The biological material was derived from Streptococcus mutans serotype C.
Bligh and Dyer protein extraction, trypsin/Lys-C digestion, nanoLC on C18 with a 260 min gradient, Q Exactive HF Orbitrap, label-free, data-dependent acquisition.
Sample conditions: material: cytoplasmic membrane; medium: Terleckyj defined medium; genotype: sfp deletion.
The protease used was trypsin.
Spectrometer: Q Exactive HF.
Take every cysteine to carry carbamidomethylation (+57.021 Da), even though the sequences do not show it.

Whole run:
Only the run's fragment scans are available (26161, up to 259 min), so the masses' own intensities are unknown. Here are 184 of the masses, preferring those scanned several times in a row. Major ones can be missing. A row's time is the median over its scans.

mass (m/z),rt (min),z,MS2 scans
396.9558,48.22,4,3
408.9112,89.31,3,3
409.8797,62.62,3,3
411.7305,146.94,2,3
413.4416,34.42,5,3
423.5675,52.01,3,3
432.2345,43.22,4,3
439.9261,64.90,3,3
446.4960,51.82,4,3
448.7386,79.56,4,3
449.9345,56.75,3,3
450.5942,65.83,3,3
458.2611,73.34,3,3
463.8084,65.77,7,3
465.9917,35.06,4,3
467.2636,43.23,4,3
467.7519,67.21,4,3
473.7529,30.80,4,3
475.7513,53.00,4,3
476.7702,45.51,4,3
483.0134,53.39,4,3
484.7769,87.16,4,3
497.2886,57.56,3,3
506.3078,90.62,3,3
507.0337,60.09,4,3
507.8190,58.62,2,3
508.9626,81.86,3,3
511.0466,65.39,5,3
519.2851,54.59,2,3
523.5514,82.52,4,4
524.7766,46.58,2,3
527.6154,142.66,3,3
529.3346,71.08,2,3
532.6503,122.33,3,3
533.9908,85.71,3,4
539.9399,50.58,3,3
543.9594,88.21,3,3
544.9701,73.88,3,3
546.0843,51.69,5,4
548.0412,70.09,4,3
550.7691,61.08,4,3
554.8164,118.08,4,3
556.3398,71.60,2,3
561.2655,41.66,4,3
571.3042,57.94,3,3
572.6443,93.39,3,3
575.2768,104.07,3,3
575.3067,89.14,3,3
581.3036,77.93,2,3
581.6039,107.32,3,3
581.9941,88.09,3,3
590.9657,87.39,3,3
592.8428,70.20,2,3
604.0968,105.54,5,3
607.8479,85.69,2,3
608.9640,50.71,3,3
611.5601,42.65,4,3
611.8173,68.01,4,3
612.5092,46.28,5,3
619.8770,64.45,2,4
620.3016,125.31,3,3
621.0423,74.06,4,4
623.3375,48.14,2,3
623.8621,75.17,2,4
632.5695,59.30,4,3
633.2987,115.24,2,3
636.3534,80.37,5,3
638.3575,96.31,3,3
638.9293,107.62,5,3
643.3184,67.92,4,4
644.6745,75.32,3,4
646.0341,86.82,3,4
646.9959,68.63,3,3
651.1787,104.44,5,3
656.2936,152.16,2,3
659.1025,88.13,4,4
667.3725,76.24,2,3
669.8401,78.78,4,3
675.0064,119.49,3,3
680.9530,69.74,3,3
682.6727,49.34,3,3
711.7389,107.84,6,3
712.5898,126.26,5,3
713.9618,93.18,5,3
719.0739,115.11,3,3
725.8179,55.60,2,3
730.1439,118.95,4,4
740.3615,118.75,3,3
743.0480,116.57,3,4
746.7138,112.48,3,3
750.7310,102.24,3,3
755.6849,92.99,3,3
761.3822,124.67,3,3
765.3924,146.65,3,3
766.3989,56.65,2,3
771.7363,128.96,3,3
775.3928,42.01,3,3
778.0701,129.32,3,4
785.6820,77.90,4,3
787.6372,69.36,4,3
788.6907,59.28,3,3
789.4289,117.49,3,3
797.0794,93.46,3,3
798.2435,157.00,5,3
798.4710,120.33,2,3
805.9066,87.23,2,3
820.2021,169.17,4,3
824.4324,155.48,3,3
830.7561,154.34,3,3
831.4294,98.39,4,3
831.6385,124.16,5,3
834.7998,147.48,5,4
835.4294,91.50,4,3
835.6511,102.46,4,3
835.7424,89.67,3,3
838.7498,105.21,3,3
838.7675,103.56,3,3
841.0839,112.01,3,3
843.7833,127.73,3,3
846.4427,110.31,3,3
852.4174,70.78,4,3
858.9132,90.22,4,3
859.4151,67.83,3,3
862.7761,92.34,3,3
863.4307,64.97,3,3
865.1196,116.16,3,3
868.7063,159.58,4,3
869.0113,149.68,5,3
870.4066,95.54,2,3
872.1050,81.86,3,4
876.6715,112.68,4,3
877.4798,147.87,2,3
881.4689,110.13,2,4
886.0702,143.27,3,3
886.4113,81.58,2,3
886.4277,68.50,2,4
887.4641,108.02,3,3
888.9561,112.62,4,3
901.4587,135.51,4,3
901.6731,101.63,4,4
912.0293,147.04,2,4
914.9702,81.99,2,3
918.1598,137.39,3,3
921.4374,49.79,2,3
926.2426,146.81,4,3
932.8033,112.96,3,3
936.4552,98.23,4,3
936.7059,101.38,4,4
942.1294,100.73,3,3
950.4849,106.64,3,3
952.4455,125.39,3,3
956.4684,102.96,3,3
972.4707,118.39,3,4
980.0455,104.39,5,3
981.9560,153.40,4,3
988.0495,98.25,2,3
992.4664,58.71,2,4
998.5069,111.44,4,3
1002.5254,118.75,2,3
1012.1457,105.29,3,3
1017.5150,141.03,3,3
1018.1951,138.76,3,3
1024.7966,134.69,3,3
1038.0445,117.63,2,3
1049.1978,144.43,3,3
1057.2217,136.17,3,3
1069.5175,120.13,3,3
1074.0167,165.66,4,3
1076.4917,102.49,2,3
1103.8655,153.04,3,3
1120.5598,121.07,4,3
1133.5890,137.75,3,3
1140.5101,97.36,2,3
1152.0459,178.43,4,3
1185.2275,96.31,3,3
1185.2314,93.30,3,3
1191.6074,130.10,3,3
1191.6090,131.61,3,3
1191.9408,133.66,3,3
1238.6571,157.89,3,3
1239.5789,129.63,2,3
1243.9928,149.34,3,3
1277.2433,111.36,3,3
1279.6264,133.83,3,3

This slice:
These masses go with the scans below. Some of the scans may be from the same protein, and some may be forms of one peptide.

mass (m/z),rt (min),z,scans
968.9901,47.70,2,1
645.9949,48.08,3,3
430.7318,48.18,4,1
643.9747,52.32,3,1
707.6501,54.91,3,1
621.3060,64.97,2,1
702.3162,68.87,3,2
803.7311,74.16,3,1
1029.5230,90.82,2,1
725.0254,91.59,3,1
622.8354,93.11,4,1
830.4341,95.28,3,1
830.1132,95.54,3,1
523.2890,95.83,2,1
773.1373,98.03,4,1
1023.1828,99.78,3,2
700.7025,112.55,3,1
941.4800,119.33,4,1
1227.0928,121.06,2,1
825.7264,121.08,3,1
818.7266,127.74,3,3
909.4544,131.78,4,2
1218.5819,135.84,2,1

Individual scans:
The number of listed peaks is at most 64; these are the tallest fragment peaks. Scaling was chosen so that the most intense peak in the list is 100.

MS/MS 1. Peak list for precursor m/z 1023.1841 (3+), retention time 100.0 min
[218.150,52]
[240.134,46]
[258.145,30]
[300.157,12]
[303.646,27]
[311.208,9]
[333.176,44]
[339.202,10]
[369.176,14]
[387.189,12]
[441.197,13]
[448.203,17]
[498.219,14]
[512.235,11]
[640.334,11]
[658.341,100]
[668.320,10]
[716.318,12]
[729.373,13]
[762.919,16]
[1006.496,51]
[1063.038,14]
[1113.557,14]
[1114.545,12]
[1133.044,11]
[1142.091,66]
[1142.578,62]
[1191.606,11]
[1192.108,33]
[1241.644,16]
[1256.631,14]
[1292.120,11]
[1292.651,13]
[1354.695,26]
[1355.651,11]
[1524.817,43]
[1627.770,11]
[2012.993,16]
Hits:
- GISVEAEVGTIGGEEDGIIGRGELAPIDDAK (90%)
From: Fructose-bisphosphate aldolase (fbaA, Q8DWG0)
Identified fragments: 218.150 -> y2 +AK, 333.176 -> y3 +D, 448.203 -> y4 +D, 658.341 -> y6 +PI, 729.373 -> y7 +A, 1241.644 -> y12, 1524.817 -> y15 +GII, 762.919 -> y15²⁺, 1006.496 -> y20²⁺, 1063.038 -> y21²⁺ +I, 1191.606 -> y24²⁺ +VGT, 258.145 -> b3 +GIS, 640.334 -> y6-H2O, 240.134 -> b3-H2O, 339.202 -> b4-H2O, 668.320 -> b7-H2O, 387.189 -> int(SVEA), 441.197 -> int(PIDD), 512.235 -> int(PIDDA)

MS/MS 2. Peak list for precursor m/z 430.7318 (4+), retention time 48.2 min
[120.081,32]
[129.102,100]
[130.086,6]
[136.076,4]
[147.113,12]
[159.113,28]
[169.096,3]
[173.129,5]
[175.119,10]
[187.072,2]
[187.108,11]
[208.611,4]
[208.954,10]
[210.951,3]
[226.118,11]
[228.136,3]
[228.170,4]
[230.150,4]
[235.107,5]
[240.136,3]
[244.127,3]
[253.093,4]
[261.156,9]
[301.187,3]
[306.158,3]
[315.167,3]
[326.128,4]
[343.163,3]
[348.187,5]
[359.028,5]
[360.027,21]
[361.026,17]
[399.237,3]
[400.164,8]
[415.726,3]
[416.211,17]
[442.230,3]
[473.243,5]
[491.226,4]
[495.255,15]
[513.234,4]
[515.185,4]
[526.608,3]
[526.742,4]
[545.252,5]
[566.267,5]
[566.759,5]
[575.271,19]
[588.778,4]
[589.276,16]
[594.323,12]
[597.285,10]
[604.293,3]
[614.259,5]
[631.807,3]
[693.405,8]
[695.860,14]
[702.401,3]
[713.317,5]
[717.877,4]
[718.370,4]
Hits:
- VSVKIPAGVETGQQIR, carrying a calcium ion in place of two protons (+37.947 Da) at an undetermined site (40%)
- other (60%)
From: Chaperone protein DnaJ (dnaJ, Q8DWH2), if the peptide is right
Identified fragments: 175.119 -> y1 +R, 702.401 -> y6, 513.234 -> y9²⁺ +GVE(ca), 597.285 -> y11²⁺ +PA, 717.877 -> y13²⁺ +KI, 187.108 -> b2 +VS, 399.237 -> y3-NH3, 588.778 -> y11-NH3²⁺, 169.096 -> b2-H2O, 159.113 -> a2

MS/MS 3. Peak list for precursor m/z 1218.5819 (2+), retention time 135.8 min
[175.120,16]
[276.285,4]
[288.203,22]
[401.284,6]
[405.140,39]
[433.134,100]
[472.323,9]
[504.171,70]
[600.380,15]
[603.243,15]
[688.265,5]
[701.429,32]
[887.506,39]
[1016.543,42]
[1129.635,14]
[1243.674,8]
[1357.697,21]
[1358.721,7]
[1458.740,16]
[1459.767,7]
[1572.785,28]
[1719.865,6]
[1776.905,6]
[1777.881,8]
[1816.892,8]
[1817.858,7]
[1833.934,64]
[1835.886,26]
Hits:
- DN(-nh3)GYAVGGFNTNNLEWTQAILR (70%)
- other (30%)
From: Fructose-bisphosphate aldolase (fbaA, Q8DWG0), if the peptide is right
Identified fragments: 175.120 -> y1 +R, 288.203 -> y2 +L, 401.284 -> y3 +I, 472.323 -> y4 +A, 600.380 -> y5 +Q, 701.429 -> y6 +T, 887.506 -> y7 +W, 1016.543 -> y8 +E, 1129.635 -> y9 +L, 1243.674 -> y10 +N, 1357.697 -> y11 +N, 1572.785 -> y13 +NT, 1719.865 -> y14 +F, 1776.905 -> y15 +G, 1833.934 -> y16 +G, 433.134 -> b4, 504.171 -> b5 +A, 603.243 -> b6 +V, 1816.892 -> y16-NH3, 405.140 -> a4

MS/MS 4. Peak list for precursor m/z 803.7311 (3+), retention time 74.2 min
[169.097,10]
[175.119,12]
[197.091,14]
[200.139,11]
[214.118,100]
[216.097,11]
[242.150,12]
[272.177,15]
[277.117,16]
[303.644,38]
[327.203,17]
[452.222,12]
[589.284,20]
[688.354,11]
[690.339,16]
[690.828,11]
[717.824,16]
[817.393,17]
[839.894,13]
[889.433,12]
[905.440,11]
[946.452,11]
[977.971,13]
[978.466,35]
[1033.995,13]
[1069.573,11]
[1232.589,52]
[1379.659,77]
Hits:
- VNLQFEEAVFGTEKEVHYNR (99%)
From: Chaperone protein DnaJ (dnaJ, Q8DWH2)
Identified fragments: 175.119 -> y1 +R, 452.222 -> y3 +YN, 589.284 -> y4 +H, 688.354 -> y5 +V, 817.393 -> y6 +E, 1232.589 -> y10, 1379.659 -> y11 +F, 690.339 -> y11²⁺, 977.971 -> y16²⁺, 214.118 -> b2 +VN, 327.203 -> b3 +L, 197.091 -> b2-NH3, 242.150 -> int(LQ), 277.117 -> int(FE)

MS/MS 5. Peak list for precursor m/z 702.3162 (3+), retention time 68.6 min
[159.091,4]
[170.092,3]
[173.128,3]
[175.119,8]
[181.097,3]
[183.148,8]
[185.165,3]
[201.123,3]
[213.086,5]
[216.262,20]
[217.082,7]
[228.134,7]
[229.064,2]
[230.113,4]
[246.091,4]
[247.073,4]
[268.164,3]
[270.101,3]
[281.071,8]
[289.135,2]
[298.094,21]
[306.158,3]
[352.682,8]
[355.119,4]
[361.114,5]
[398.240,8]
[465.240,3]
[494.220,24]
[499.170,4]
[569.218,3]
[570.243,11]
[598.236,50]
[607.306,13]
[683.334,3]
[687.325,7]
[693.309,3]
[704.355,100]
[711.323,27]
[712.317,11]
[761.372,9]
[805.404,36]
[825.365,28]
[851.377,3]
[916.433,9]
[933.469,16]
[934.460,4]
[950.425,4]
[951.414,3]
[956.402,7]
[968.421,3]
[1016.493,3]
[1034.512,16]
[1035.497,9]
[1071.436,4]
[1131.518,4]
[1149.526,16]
Hits:
- CHGSGVINMDTQTPLGMMR (99%)
From: Chaperone protein DnaJ (dnaJ, Q8DWH2)
Identified fragments: 175.119 -> y1 +R, 306.158 -> y2 +M, 494.220 -> y4 +GM, 607.306 -> y5 +L, 704.355 -> y6 +P, 352.682 -> y6²⁺, 805.404 -> y7 +T, 933.469 -> y8 +Q, 1034.512 -> y9 +T, 1149.526 -> y10 +D, 298.094 -> b2 +CH, 355.119 -> b3 +G, 499.170 -> b5 +SG, 598.236 -> b6 +V, 711.323 -> b7 +I, 825.365 -> b8 +N, 956.402 -> b9 +M, 1071.436 -> b10 +D, 289.135 -> y2-NH3, 687.325 -> y6-NH3, 916.433 -> y8-NH3, 1016.493 -> y9-H2O, 1131.518 -> y10-H2O, 693.309 -> b7-H2O, 270.101 -> a2, 570.243 -> a6, 217.082 -> int(DT), 228.134 -> int(IN), 230.113 -> int(TQ), 246.091 -> int(NM), 247.073 -> int(MD), 268.164 -> int(PLG), 361.114 -> int(NMD)

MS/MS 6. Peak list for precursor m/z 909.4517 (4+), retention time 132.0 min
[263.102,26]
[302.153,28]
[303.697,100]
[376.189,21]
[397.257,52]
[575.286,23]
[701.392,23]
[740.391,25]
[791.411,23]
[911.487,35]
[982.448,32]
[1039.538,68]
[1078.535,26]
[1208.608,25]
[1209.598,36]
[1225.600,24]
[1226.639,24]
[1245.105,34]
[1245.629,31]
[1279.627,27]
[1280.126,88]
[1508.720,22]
Hits:
- AMVETGIDFLAAGIGNIHGPYPANWEGLDLDHLK (60%)
- other (40%)
From: Fructose-bisphosphate aldolase (fbaA, Q8DWG0), if the peptide is right
Identified fragments: 397.257 -> y3 +HLK, 740.391 -> y6 +DLD, 1039.538 -> y9 +EGL, 1225.600 -> y10 +W, 1208.608 -> y22²⁺, 1279.627 -> y24²⁺ +AA, 302.153 -> b3 +AMV

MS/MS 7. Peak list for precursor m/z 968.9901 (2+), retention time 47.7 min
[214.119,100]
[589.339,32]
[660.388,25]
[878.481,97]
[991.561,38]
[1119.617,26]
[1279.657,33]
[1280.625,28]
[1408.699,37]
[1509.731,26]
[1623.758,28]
Hits:
- VNVNTECQIAFANATRK with an M+1 precursor (99%)
From: Fructose-bisphosphate aldolase (fbaA, Q8DWG0)
Identified fragments: 589.339 -> y5, 660.388 -> y6 +A, 878.481 -> y8 +AF, 991.561 -> y9 +I, 1119.617 -> y10 +Q, 1279.657 -> y11 +C, 1408.699 -> y12 +E, 1509.731 -> y13 +T, 214.119 -> b2 +VN

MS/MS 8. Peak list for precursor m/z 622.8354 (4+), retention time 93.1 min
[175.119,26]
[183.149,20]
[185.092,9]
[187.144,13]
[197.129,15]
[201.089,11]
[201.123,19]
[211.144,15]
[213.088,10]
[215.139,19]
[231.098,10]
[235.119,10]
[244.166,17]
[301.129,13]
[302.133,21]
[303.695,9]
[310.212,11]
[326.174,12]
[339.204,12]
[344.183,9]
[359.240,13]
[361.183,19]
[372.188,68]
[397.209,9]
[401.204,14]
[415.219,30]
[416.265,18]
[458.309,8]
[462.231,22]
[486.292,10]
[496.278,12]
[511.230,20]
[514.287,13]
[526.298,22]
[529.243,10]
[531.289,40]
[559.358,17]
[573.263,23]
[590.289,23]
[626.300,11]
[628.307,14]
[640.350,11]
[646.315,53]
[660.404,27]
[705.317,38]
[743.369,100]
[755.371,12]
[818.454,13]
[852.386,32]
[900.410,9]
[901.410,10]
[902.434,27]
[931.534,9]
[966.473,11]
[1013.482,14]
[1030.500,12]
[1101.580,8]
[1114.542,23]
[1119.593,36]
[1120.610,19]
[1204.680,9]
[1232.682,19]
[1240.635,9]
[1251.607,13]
Hits:
- LTEAVPGFPIVLHGGSGIPDDQIR (90%)
From: Fructose-bisphosphate aldolase (fbaA, Q8DWG0)
Identified fragments: 175.119 -> y1 +R, 416.265 -> y3 +QI, 531.289 -> y4 +D, 646.315 -> y5 +D, 743.369 -> y6 +P, 372.188 -> y6²⁺, 1114.542 -> y11, 1251.607 -> y12 +H, 215.139 -> b2 +LT, 344.183 -> b3 +E, 415.219 -> b4 +A, 514.287 -> b5 +V, 628.307 -> y5-H2O, 197.129 -> b2-H2O, 326.174 -> b3-H2O, 397.209 -> b4-H2O, 496.278 -> b5-H2O, 187.144 -> a2, 486.292 -> a5, 183.149 -> int(PI-CO), 185.092 -> int(PD-CO), 201.089 -> int(EA), 211.144 -> int(PI), 213.088 -> int(PD), 231.098 -> int(TE), 302.133 -> int(TEA), 310.212 -> int(PIV), 401.204 -> int(TEAV)
Likely co-fragmented peptide: VGDGPFPTELFDQTGER, charge 3, m/z 622.29; its peaks: 361.183 -> y3, 462.231 -> y4, 573.263 -> b6, 590.289 -> y5, 705.317 -> y6, 852.386 -> y7, 900.410 -> b9

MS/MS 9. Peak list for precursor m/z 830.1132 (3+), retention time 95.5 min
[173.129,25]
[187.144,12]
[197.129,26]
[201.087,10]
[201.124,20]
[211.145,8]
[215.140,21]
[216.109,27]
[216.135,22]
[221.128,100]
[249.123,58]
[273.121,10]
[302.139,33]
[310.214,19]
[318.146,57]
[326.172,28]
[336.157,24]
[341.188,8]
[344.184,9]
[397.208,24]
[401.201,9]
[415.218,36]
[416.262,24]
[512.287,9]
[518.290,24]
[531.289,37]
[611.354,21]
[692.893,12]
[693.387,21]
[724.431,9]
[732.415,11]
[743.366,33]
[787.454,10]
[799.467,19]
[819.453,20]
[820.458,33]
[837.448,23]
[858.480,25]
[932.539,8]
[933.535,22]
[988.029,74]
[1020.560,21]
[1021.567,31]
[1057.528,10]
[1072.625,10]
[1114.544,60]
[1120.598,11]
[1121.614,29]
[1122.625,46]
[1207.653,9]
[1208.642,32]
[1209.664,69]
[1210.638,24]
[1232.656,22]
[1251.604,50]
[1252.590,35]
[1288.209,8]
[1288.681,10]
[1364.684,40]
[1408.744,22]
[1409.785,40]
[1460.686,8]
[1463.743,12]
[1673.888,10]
The same neutral mass as scan 8, in a different charge state, but 2 min later. Shared peaks include that scan's b2, b3, b4, y3, y4, y6, y11 and y12.
Hits:
- LTEAVPGFPIVLHGGSGIPDDQIR (99%)
From: Fructose-bisphosphate aldolase (fbaA, Q8DWG0)
Identified fragments: 416.262 -> y3 +QIR, 531.289 -> y4 +D, 743.366 -> y6 +PD, 1057.528 -> y10, 1114.544 -> y11 +G, 1251.604 -> y12 +H, 1364.684 -> y13 +L, 1463.743 -> y14 +V, 1673.888 -> y16 +PI, 837.448 -> y16²⁺, 988.029 -> y19²⁺ +PGF, 215.140 -> b2 +LT, 344.184 -> b3 +E, 415.218 -> b4 +A, 197.129 -> b2-H2O, 326.172 -> b3-H2O, 397.208 -> b4-H2O, 187.144 -> a2, 310.214 -> int(PIV), 401.201 -> int(TEAV), 512.287 -> int(PGFPI), 611.354 -> int(PGFPIV)

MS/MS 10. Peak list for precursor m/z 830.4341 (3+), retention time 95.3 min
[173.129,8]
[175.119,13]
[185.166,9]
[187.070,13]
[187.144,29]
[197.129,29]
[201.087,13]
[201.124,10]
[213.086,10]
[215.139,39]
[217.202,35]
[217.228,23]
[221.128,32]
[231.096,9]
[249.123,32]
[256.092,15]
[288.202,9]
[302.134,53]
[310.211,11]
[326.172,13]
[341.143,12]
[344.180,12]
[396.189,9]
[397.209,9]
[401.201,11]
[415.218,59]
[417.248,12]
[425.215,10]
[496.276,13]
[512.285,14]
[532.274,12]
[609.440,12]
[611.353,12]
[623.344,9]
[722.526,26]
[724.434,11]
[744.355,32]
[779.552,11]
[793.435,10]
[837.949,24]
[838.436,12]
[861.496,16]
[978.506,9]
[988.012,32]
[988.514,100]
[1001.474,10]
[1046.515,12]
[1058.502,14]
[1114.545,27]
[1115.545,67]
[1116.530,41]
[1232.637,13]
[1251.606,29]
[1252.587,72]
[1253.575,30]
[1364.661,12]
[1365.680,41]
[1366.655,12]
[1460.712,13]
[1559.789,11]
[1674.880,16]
Against scan 9, this peptide measures about 0.96 Da heavier. Shared peaks include scan 9's b2, b3 and b4. Moved by the same mass, divided by the ion's charge: scan 9's y10 to 1058.502, y12 to 1252.587, y16 to 1674.880, y16²⁺ to 837.949, y19²⁺ to 988.514.
Hits:
- LTEAVPGFPIVLHGGSGIPDDQ(deam)IR (98%)
From: Fructose-bisphosphate aldolase (fbaA, Q8DWG0)
Identified fragments: 175.119 -> y1 +R, 288.202 -> y2 +I, 417.248 -> y3 +Q(deam), 532.274 -> y4 +D, 744.355 -> y6 +PD, 1001.474 -> y9 +SGI, 1058.502 -> y10 +G, 1115.545 -> y11 +G, 1252.587 -> y12 +H, 1365.680 -> y13 +L, 1674.880 -> y16 +PIV, 837.949 -> y16²⁺, 988.514 -> y19²⁺ +PGF, 215.139 -> b2 +LT, 344.180 -> b3 +E, 415.218 -> b4 +A, 1559.789 -> y15-H2O, 197.129 -> b2-H2O, 326.172 -> b3-H2O, 397.209 -> b4-H2O, 496.276 -> b5-H2O, 187.144 -> a2, 201.087 -> int(EA), 213.086 -> int(PD), 231.096 -> int(TE), 302.134 -> int(TEA), 310.211 -> int(PIV), 401.201 -> int(TEAV), 512.285 -> int(PGFPI), 611.353 -> int(PGFPIV)

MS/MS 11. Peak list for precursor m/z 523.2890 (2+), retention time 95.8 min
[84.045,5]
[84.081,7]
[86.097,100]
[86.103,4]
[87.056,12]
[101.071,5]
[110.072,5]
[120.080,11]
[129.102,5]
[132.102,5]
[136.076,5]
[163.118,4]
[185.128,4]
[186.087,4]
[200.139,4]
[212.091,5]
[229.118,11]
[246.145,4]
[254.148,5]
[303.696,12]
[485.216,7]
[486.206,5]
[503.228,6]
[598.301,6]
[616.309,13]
Hits:
- QMTAAIIANL (90%)
From: 3-isopropylmalate dehydrogenase (leuB, Q8DTG3)
Identified fragments: 132.102 -> y1 +L, 246.145 -> y2 +N, 503.228 -> b5, 616.309 -> b6 +I, 229.118 -> y2-NH3, 485.216 -> b5-H2O, 486.206 -> b5-NH3, 598.301 -> b6-H2O, 101.071 -> a1, 185.128 -> int(AI), 186.087 -> int(AN), 84.045 -> imm(Q-NH3), 86.097 -> imm(L/I), 87.056 -> imm(N)

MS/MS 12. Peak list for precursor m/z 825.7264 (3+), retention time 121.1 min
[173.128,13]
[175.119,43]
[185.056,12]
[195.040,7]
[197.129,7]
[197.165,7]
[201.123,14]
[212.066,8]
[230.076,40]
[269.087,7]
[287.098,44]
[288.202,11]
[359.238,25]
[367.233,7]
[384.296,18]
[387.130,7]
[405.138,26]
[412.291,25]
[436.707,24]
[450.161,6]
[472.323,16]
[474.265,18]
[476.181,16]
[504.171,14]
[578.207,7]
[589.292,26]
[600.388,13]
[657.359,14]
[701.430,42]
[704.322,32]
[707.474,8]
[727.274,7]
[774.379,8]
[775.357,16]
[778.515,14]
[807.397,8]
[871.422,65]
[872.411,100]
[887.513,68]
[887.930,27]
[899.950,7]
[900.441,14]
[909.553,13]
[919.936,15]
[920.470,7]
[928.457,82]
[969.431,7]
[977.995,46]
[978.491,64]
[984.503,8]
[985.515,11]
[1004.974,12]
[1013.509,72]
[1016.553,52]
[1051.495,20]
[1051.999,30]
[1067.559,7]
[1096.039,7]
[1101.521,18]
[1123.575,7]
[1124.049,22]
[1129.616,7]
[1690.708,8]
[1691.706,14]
Hits: not identified

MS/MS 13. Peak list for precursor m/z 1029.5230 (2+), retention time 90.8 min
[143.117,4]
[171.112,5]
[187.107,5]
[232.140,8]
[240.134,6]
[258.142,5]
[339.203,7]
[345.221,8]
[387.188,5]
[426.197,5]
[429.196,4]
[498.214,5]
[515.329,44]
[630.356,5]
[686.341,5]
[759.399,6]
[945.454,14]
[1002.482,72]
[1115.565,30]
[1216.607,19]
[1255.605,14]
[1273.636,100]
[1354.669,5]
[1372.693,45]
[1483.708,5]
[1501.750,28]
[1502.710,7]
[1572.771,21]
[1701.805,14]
Relative to scan 1, this peptide measures about 1009.50 Da lighter. Shared peaks include that scan's b3. Moved by the same mass: that scan's y12 to 232.140 (y2 here), y15 to 515.329 (y5 here).
Hits:
- GISVEAEVGTIGGEEDGIIGR (99%)
From: Fructose-bisphosphate aldolase (fbaA, Q8DWG0)
Identified fragments: 232.140 -> y2 +GR, 345.221 -> y3 +I, 515.329 -> y5 +GI, 630.356 -> y6 +D, 759.399 -> y7 +E, 945.454 -> y9 +GE, 1002.482 -> y10 +G, 1115.565 -> y11 +I, 1216.607 -> y12 +T, 1273.636 -> y13 +G, 1372.693 -> y14 +V, 1501.750 -> y15 +E, 1572.771 -> y16 +A, 1701.805 -> y17 +E, 171.112 -> b2 +GI, 258.142 -> b3 +S, 686.341 -> b7, 1255.605 -> y13-H2O, 240.134 -> b3-H2O, 339.203 -> b4-H2O, 143.117 -> a2, 187.107 -> int(SV), 387.188 -> int(SVEA), 429.196 -> int(VEAE)

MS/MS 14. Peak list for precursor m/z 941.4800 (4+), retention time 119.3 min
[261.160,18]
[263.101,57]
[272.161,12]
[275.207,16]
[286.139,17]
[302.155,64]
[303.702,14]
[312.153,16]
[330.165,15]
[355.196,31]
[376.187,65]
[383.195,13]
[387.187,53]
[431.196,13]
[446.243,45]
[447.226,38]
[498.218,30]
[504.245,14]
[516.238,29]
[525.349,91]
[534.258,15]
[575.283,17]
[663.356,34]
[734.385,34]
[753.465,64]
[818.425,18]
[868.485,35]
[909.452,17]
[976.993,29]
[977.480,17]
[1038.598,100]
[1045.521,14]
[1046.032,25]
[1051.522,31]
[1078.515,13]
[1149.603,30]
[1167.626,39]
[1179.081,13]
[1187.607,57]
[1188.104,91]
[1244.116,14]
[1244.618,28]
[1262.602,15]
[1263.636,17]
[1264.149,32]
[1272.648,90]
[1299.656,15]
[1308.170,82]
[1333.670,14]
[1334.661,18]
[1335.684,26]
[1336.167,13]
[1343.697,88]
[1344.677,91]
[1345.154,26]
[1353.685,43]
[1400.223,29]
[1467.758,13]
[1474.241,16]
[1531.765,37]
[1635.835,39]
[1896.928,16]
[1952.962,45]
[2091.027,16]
Hits:
- AMVETGIDFLAAGIGNIHGPYPANWEGLDLDHLKK (99%)
From: Fructose-bisphosphate aldolase (fbaA, Q8DWG0)
Identified fragments: 275.207 -> y2 +KK, 525.349 -> y4 +HL, 753.465 -> y6 +LD, 868.485 -> y7 +D, 1038.598 -> y9 +GL, 1167.626 -> y10 +E, 1467.758 -> y12 +NW, 734.385 -> y12²⁺, 1635.835 -> y14 +PA, 818.425 -> y14²⁺, 1952.962 -> y17 +GPY, 976.993 -> y17²⁺, 1045.521 -> y18²⁺ +H, 1187.607 -> y21²⁺ +GNI, 1272.648 -> y23²⁺ +GI, 1308.170 -> y24²⁺ +A, 1343.697 -> y25²⁺ +A, 1400.223 -> y26²⁺ +L, 302.155 -> b3 +AMV, 431.196 -> b4 +E, 1335.684 -> y11-H2O, 1179.081 -> y21-NH3²⁺, 1263.636 -> y23-H2O²⁺, 1264.149 -> y23-NH3²⁺, 1299.656 -> y24-NH3²⁺, 1334.661 -> y25-H2O²⁺, 261.160 -> int(FL), 263.101 -> int(DF), 272.161 -> int(TGI), 286.139 -> int(GID), 312.153 -> int(VET-H2O), 330.165 -> int(VET), 376.187 -> int(IDF), 387.187 -> int(VETG), 447.226 -> int(DFLA), 1188.104 -> y21²⁺ iso1

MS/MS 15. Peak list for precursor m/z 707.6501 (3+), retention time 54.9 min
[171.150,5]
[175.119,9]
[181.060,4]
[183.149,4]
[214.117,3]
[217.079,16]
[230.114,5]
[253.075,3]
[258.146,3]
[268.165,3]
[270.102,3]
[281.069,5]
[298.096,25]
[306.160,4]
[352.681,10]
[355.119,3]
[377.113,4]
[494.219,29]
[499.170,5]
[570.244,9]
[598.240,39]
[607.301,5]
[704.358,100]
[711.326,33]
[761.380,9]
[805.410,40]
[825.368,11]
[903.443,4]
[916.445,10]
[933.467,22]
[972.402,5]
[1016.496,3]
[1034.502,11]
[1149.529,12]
Against scan 5, the neutral mass is about 16.00 Da heavier. Recurring here: that scan's y4, y5, y6, y6²⁺, y7, y8, y9 and y10. Moved by the same mass: that scan's b9 to 972.402.
Hits:
- CHGSGVINM(ox)DTQTPLGMMR (99%)
From: Chaperone protein DnaJ (dnaJ, Q8DWH2)
Identified fragments: 175.119 -> y1 +R, 306.160 -> y2 +M, 494.219 -> y4 +GM, 607.301 -> y5 +L, 704.358 -> y6 +P, 352.681 -> y6²⁺, 805.410 -> y7 +T, 933.467 -> y8 +Q, 1034.502 -> y9 +T, 1149.529 -> y10 +D, 298.096 -> b2 +CH, 355.119 -> b3 +G, 499.170 -> b5 +SG, 598.240 -> b6 +V, 711.326 -> b7 +I, 825.368 -> b8 +N, 972.402 -> b9 +M(ox), 916.445 -> y8-NH3, 1016.496 -> y9-H2O, 270.102 -> a2, 570.244 -> a6, 230.114 -> int(TQ), 268.165 -> int(PLG), 377.113 -> int(NM(ox)D)

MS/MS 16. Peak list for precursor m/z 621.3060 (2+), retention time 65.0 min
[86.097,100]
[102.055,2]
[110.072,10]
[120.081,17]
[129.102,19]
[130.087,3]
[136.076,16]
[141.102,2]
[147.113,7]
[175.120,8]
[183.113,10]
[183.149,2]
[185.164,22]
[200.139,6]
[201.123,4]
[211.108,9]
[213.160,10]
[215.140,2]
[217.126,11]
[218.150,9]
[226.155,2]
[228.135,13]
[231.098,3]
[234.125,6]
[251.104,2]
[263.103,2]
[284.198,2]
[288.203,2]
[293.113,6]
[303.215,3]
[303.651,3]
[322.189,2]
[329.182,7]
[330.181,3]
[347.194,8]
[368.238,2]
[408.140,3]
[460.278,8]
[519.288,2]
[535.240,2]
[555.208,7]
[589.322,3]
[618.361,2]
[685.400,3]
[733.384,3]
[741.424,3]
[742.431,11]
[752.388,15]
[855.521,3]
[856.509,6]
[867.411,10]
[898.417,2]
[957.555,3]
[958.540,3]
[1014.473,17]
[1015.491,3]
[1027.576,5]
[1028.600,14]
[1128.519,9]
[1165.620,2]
Hits:
- INFDYEIEAK (99%)
From: 3-isopropylmalate dehydrogenase (leuB, Q8DTG3)
Identified fragments: 147.113 -> y1 +K, 218.150 -> y2 +A, 347.194 -> y3 +E, 460.278 -> y4 +I, 589.322 -> y5 +E, 752.388 -> y6 +Y, 867.411 -> y7 +D, 1014.473 -> y8 +F, 1128.519 -> y9 +N, 228.135 -> b2 +IN, 129.102 -> y1-H2O, 130.087 -> y1-NH3, 201.123 -> y2-NH3, 329.182 -> y3-H2O, 211.108 -> b2-NH3, 200.139 -> a2, 263.103 -> int(FD), 293.113 -> int(YE), 408.140 -> int(DYE), 535.240 -> int(YEIE), 555.208 -> int(FDYE), 86.097 -> imm(L/I), 102.055 -> imm(E), 120.081 -> imm(F), 136.076 -> imm(Y)

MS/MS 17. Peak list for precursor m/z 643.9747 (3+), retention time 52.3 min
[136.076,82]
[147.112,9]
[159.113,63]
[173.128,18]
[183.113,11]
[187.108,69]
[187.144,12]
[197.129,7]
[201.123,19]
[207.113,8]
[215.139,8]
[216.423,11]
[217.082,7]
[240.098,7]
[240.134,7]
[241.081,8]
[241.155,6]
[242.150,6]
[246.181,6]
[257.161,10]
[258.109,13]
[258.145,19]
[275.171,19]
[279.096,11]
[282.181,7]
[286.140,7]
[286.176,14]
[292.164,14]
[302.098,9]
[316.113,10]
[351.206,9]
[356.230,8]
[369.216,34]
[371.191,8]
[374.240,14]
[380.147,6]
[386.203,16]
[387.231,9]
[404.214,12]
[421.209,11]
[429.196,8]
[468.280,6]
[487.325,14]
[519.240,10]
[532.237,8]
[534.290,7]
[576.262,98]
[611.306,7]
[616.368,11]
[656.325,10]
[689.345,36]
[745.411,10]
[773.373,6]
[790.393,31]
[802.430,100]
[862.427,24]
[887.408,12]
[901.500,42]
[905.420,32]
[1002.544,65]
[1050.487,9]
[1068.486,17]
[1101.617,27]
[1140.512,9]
Hits:
- YKEIQEAYDTLGDEQK (99%)
From: Chaperone protein DnaJ (dnaJ, Q8DWH2)
Identified fragments: 147.112 -> y1 +K, 275.171 -> y2 +Q, 404.214 -> y3 +E, 519.240 -> y4 +D, 576.262 -> y5 +G, 689.345 -> y6 +L, 790.393 -> y7 +T, 905.420 -> y8 +D, 1068.486 -> y9 +Y, 292.164 -> b2 +YK, 421.209 -> b3 +E, 534.290 -> b4 +I, 862.427 -> b7 +QEA, 1140.512 -> b9 +YD, 257.161 -> y2-H2O, 258.145 -> y2-NH3, 386.203 -> y3-H2O, 887.408 -> y8-H2O, 773.373 -> b6-H2O, 286.140 -> int(LGD), 302.098 -> int(GDE), 371.191 -> int(EIQ), 380.147 -> int(YDT), 136.076 -> imm(Y)
Likely co-fragmented peptide: SVVTVGEEIQVK, charge 2, m/z 644.36; its peaks: 187.108 -> b2, 246.181 -> y2, 286.176 -> b3, 374.240 -> y3, 487.325 -> y4, 616.368 -> y5, 745.411 -> y6, 802.430 -> y7, 901.500 -> y8, 1002.544 -> y9, 1101.617 -> y10

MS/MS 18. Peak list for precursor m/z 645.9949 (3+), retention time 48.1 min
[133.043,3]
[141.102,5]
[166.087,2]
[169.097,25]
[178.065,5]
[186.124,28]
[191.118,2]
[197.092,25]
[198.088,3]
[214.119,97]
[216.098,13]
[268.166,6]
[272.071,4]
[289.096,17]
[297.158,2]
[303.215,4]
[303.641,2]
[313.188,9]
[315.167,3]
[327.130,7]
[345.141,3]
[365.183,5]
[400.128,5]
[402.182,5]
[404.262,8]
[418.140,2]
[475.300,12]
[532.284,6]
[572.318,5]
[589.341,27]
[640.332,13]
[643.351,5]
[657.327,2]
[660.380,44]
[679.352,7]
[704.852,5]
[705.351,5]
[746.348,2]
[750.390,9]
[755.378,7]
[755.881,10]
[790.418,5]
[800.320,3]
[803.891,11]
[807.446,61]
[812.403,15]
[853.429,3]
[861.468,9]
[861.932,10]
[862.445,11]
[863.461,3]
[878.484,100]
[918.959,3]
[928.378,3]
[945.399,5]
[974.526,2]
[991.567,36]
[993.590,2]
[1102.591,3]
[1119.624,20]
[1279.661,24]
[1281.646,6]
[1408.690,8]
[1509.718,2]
Hits:
- VNVNTECQIAFANATRK (99%)
From: Fructose-bisphosphate aldolase (fbaA, Q8DWG0)
Identified fragments: 303.215 -> y2 +RK, 404.262 -> y3 +T, 475.300 -> y4 +A, 589.341 -> y5 +N, 660.380 -> y6 +A, 807.446 -> y7 +F, 878.484 -> y8 +A, 991.567 -> y9 +I, 1119.624 -> y10 +Q, 1279.661 -> y11 +C, 640.332 -> y11²⁺, 1408.690 -> y12 +E, 704.852 -> y12²⁺, 755.378 -> y13²⁺ +T, 812.403 -> y14²⁺ +N, 861.932 -> y15²⁺ +V, 918.959 -> y16²⁺ +N, 214.119 -> b2 +VN, 313.188 -> b3 +V, 657.327 -> b6 +NTE, 945.399 -> b8 +CQ, 572.318 -> y5-NH3, 643.351 -> y6-NH3, 790.418 -> y7-NH3, 861.468 -> y8-NH3, 1102.591 -> y10-NH3, 803.891 -> y14-NH3²⁺, 853.429 -> y15-NH3²⁺, 197.092 -> b2-NH3, 800.320 -> b7-NH3, 928.378 -> b8-NH3, 186.124 -> a2, 198.088 -> int(NT-H2O), 216.098 -> int(NT), 289.096 -> int(CQ), 297.158 -> int(VNT-H2O), 315.167 -> int(VNT), 327.130 -> int(NTE-H2O), 345.141 -> int(NTE), 400.128 -> int(ECQ-H2O), 402.182 -> int(CQI), 418.140 -> int(ECQ), 133.043 -> imm(C(cam)), 705.351 -> y12²⁺ iso1, 755.881 -> y13²⁺ iso1

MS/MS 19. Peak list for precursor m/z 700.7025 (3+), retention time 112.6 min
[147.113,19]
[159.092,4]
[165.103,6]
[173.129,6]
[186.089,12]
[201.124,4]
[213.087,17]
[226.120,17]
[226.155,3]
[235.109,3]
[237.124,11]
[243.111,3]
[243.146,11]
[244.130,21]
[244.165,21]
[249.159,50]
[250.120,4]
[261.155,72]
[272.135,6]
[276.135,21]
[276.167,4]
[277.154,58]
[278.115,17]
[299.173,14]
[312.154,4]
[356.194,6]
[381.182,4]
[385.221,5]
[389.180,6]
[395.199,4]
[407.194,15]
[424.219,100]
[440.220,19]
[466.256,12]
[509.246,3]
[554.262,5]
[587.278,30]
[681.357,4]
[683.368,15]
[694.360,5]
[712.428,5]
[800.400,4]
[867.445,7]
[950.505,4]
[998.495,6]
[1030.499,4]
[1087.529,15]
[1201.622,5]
Hits:
- FQLLPDVSIGYWSDFKGK (90%)
From: PTS sugar transporter subunit IIB (IGS65_008840, A0AAX1K2C7)
Identified fragments: 147.113 -> y1 +K, 681.357 -> y6, 867.445 -> y7 +W, 1030.499 -> y8 +Y, 1087.529 -> y9 +G, 276.135 -> b2 +FQ, 159.092 -> imm(W)

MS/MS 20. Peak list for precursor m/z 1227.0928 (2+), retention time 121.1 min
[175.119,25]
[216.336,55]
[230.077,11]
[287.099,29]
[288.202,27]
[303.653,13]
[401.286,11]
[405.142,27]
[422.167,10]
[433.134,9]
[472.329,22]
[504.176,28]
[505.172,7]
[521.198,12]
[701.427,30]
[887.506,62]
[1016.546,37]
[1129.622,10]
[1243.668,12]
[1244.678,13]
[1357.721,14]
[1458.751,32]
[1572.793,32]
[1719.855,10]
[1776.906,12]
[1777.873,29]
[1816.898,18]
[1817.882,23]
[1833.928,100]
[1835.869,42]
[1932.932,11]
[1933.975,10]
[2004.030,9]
Hits:
- DNGYAVGGFNTNNLEWTQAILR (99%)
From: Fructose-bisphosphate aldolase (fbaA, Q8DWG0)
Identified fragments: 175.119 -> y1 +R, 288.202 -> y2 +L, 401.286 -> y3 +I, 472.329 -> y4 +A, 701.427 -> y6 +TQ, 887.506 -> y7 +W, 1016.546 -> y8 +E, 1129.622 -> y9 +L, 1243.668 -> y10 +N, 1357.721 -> y11 +N, 1458.751 -> y12 +T, 1572.793 -> y13 +N, 1719.855 -> y14 +F, 1776.906 -> y15 +G, 1833.928 -> y16 +G, 2004.030 -> y18 +AV, 230.077 -> b2 +DN, 287.099 -> b3 +G, 521.198 -> b5 +YA, 1816.898 -> y16-NH3, 433.134 -> b4-NH3, 504.176 -> b5-NH3, 1244.678 -> y10 iso1

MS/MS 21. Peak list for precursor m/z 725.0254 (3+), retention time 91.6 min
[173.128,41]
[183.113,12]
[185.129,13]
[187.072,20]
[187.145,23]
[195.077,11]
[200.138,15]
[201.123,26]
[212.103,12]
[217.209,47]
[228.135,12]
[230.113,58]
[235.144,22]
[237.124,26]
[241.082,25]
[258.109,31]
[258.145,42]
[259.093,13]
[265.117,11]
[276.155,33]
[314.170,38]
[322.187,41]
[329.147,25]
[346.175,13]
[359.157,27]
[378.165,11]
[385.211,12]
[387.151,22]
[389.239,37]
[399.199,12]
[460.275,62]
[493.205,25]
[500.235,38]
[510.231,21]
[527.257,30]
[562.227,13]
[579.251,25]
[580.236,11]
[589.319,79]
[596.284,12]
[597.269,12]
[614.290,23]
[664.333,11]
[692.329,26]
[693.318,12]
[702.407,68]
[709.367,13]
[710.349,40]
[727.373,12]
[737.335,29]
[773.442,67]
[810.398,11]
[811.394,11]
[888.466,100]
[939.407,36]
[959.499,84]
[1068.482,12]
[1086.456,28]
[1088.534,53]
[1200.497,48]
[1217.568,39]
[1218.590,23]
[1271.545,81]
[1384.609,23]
Hits:
- LGNNQSITQEEADAIEAIEK (99%)
From: PTS sugar transporter subunit IIB (IGS65_008840, A0AAX1K2C7)
Identified fragments: 276.155 -> y2 +EK, 389.239 -> y3 +I, 460.275 -> y4 +A, 589.319 -> y5 +E, 702.407 -> y6 +I, 773.442 -> y7 +A, 888.466 -> y8 +D, 959.499 -> y9 +A, 1088.534 -> y10 +E, 1217.568 -> y11 +E, 399.199 -> b4, 527.257 -> b5 +Q, 614.290 -> b6 +S, 727.373 -> b7 +I, 258.145 -> y2-H2O, 664.333 -> y12-H2O²⁺, 510.231 -> b5-NH3, 596.284 -> b6-H2O, 597.269 -> b6-NH3, 709.367 -> b7-H2O, 710.349 -> b7-NH3, 810.398 -> b8-H2O, 811.394 -> b8-NH3, 1068.482 -> b10-NH3, 173.128 -> int(SI-CO), 183.113 -> int(SI-H2O), 185.129 -> int(AI), 187.072 -> int(AD), 201.123 -> int(SI), 212.103 -> int(TQ-H2O), 230.113 -> int(TQ), 241.082 -> int(EE-H2O), 258.109 -> int(QE), 259.093 -> int(EE), 314.170 -> int(AIE), 359.157 -> int(TQE), 385.211 -> int(AIEA), 387.151 -> int(QEE)

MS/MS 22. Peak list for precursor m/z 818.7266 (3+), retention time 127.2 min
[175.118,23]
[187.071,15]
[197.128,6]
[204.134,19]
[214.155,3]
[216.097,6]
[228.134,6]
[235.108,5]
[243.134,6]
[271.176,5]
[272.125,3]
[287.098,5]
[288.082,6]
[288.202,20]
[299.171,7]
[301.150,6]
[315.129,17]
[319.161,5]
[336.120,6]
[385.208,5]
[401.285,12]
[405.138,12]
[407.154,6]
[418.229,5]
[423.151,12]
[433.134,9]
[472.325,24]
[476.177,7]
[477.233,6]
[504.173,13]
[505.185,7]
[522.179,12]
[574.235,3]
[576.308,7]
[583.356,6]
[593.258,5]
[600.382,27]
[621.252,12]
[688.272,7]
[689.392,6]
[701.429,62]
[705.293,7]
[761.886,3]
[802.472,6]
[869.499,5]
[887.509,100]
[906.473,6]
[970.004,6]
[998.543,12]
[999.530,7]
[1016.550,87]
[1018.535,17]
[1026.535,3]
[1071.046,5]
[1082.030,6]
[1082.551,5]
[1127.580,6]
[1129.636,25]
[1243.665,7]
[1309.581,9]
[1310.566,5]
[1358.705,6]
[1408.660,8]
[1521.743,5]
Relative to scan 20, the neutral mass is about 0.99 Da heavier. Shared peaks include scan 20's y1, y2, y3, y4, y6, y7, y8 and y9. Moved by the same mass: that scan's b3 to 288.082, b5 to 522.179.
Hits:
- DN(deam)GYAVGGFNTNNLEWTQAILR (95%)
From: Fructose-bisphosphate aldolase (fbaA, Q8DWG0)
Identified fragments: 175.118 -> y1 +R, 288.202 -> y2 +L, 401.285 -> y3 +I, 472.325 -> y4 +A, 600.382 -> y5 +Q, 701.429 -> y6 +T, 887.509 -> y7 +W, 1016.550 -> y8 +E, 1129.636 -> y9 +L, 288.082 -> b3 +DN(deam)G, 522.179 -> b5 +YA, 621.252 -> b6 +V, 271.176 -> y2-NH3, 583.356 -> y5-NH3, 869.499 -> y7-H2O, 998.543 -> y8-H2O, 999.530 -> y8-NH3, 433.134 -> b4-H2O, 504.173 -> b5-H2O, 593.258 -> a6, 216.097 -> int(NT), 228.134 -> int(NL), 235.108 -> int(YA), 243.134 -> int(LE), 301.150 -> int(TQA), 336.120 -> int(N(deam)GY), 407.154 -> int(N(deam)GYA)

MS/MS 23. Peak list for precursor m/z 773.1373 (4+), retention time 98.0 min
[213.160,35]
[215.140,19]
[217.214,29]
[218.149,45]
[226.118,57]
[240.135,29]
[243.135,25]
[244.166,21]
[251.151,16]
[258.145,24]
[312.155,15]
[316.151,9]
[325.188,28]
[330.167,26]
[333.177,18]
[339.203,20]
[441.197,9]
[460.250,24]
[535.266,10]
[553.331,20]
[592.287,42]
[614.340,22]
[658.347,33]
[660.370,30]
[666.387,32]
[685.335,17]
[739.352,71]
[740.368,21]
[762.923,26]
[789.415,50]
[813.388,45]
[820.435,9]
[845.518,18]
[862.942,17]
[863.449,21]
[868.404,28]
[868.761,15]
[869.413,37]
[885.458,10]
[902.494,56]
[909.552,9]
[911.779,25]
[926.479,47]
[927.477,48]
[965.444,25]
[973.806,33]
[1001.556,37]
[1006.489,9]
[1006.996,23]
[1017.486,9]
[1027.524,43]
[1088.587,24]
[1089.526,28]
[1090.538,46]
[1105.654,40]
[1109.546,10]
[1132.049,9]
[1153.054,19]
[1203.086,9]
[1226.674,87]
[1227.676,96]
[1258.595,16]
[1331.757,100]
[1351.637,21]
Hits:
- GISVEAEVGTIGGEEDGIIGRGELAPIDDAK, carrying a sodium ion in place of a proton (+21.982 Da) at an undetermined site (40%)
- other (60%)
From: Fructose-bisphosphate aldolase (fbaA, Q8DWG0), if the peptide is right
Identified fragments: 218.149 -> y2 +AK, 333.177 -> y3 +D, 658.347 -> y6 +PID, 762.923 -> y15²⁺, 820.435 -> y16²⁺ +D, 1017.486 -> y20²⁺, 1153.054 -> y23²⁺ +GTI, 868.761 -> y26³⁺ +AEV, 911.779 -> y27³⁺ +E, 973.806 -> y29³⁺ +SV, 258.145 -> b3 +GIS, 316.151 -> y3-NH3, 1258.595 -> y25-NH3²⁺, 240.135 -> b3-H2O, 339.203 -> b4-H2O

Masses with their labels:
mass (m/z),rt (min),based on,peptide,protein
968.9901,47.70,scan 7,VNVNTECQIAFANATRK with an M+1 precursor,fbaA
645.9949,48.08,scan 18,VNVNTECQIAFANATRK,fbaA
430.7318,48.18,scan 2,VSVKIPAGVETGQQIR + a calcium ion in place of two protons (+37.947 Da) (site open) (only a guess),"dnaJ, if the peptide is right"
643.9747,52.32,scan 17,YKEIQEAYDTLGDEQK,dnaJ
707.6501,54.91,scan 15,CHGSGVINM(ox)DTQTPLGMMR,dnaJ
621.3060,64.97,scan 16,INFDYEIEAK,leuB
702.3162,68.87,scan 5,CHGSGVINMDTQTPLGMMR,dnaJ
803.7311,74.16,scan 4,VNLQFEEAVFGTEKEVHYNR,dnaJ
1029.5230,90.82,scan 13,GISVEAEVGTIGGEEDGIIGR,fbaA
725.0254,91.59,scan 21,LGNNQSITQEEADAIEAIEK,PTS sugar transporter subunit IIB (A0AAX1K2C7)
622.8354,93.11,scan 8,LTEAVPGFPIVLHGGSGIPDDQIR,fbaA
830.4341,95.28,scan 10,LTEAVPGFPIVLHGGSGIPDDQ(deam)IR,fbaA
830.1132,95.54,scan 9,LTEAVPGFPIVLHGGSGIPDDQIR,fbaA
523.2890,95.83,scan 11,QMTAAIIANL,leuB
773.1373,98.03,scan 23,"GISVEAEVGTIGGEEDGIIGRGELAPIDDAK and a sodium ion in place of a proton (+21.982 Da), position not fixed by the fragments (only a guess)","fbaA, if the peptide is right"
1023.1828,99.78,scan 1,GISVEAEVGTIGGEEDGIIGRGELAPIDDAK,fbaA
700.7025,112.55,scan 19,FQLLPDVSIGYWSDFKGK,PTS sugar transporter subunit IIB (A0AAX1K2C7)
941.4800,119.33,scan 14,AMVETGIDFLAAGIGNIHGPYPANWEGLDLDHLKK,fbaA
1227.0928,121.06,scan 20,DNGYAVGGFNTNNLEWTQAILR,fbaA
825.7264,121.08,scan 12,unknown,-
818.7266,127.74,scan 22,DN(deam)GYAVGGFNTNNLEWTQAILR,fbaA
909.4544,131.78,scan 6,AMVETGIDFLAAGIGNIHGPYPANWEGLDLDHLK (uncertain),"fbaA, if the peptide is right"
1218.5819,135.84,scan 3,DN(-nh3)GYAVGGFNTNNLEWTQAILR (uncertain),"fbaA, if the peptide is right"

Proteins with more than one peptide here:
- Scans 1, 7, 8, 9, 10, 13, 14, 18, 20 and 22: 6 peptides of Fructose-bisphosphate aldolase (fbaA, Q8DWG0). These scans cover residues 15-36, 130-219 and 229-245 of its 293 residues. Scans 3, 6 and 23 may belong here too.
- Scans 4, 5, 15 and 17: 3 peptides of Chaperone protein DnaJ (dnaJ, Q8DWH2). These scans cover residues 46-61, 123-142 and 166-184 of its 377 residues. Scan 2 may belong here too.
- Scans 11 and 16: 2 peptides of 3-isopropylmalate dehydrogenase (leuB, Q8DTG3). These scans cover residues 31-40 and 335-344 of its 344 residues.
- Scans 19 and 21: 2 peptides of PTS sugar transporter subunit IIB (IGS65_008840, A0AAX1K2C7). These scans cover residues 118-137 and 144-161 of its 164 residues.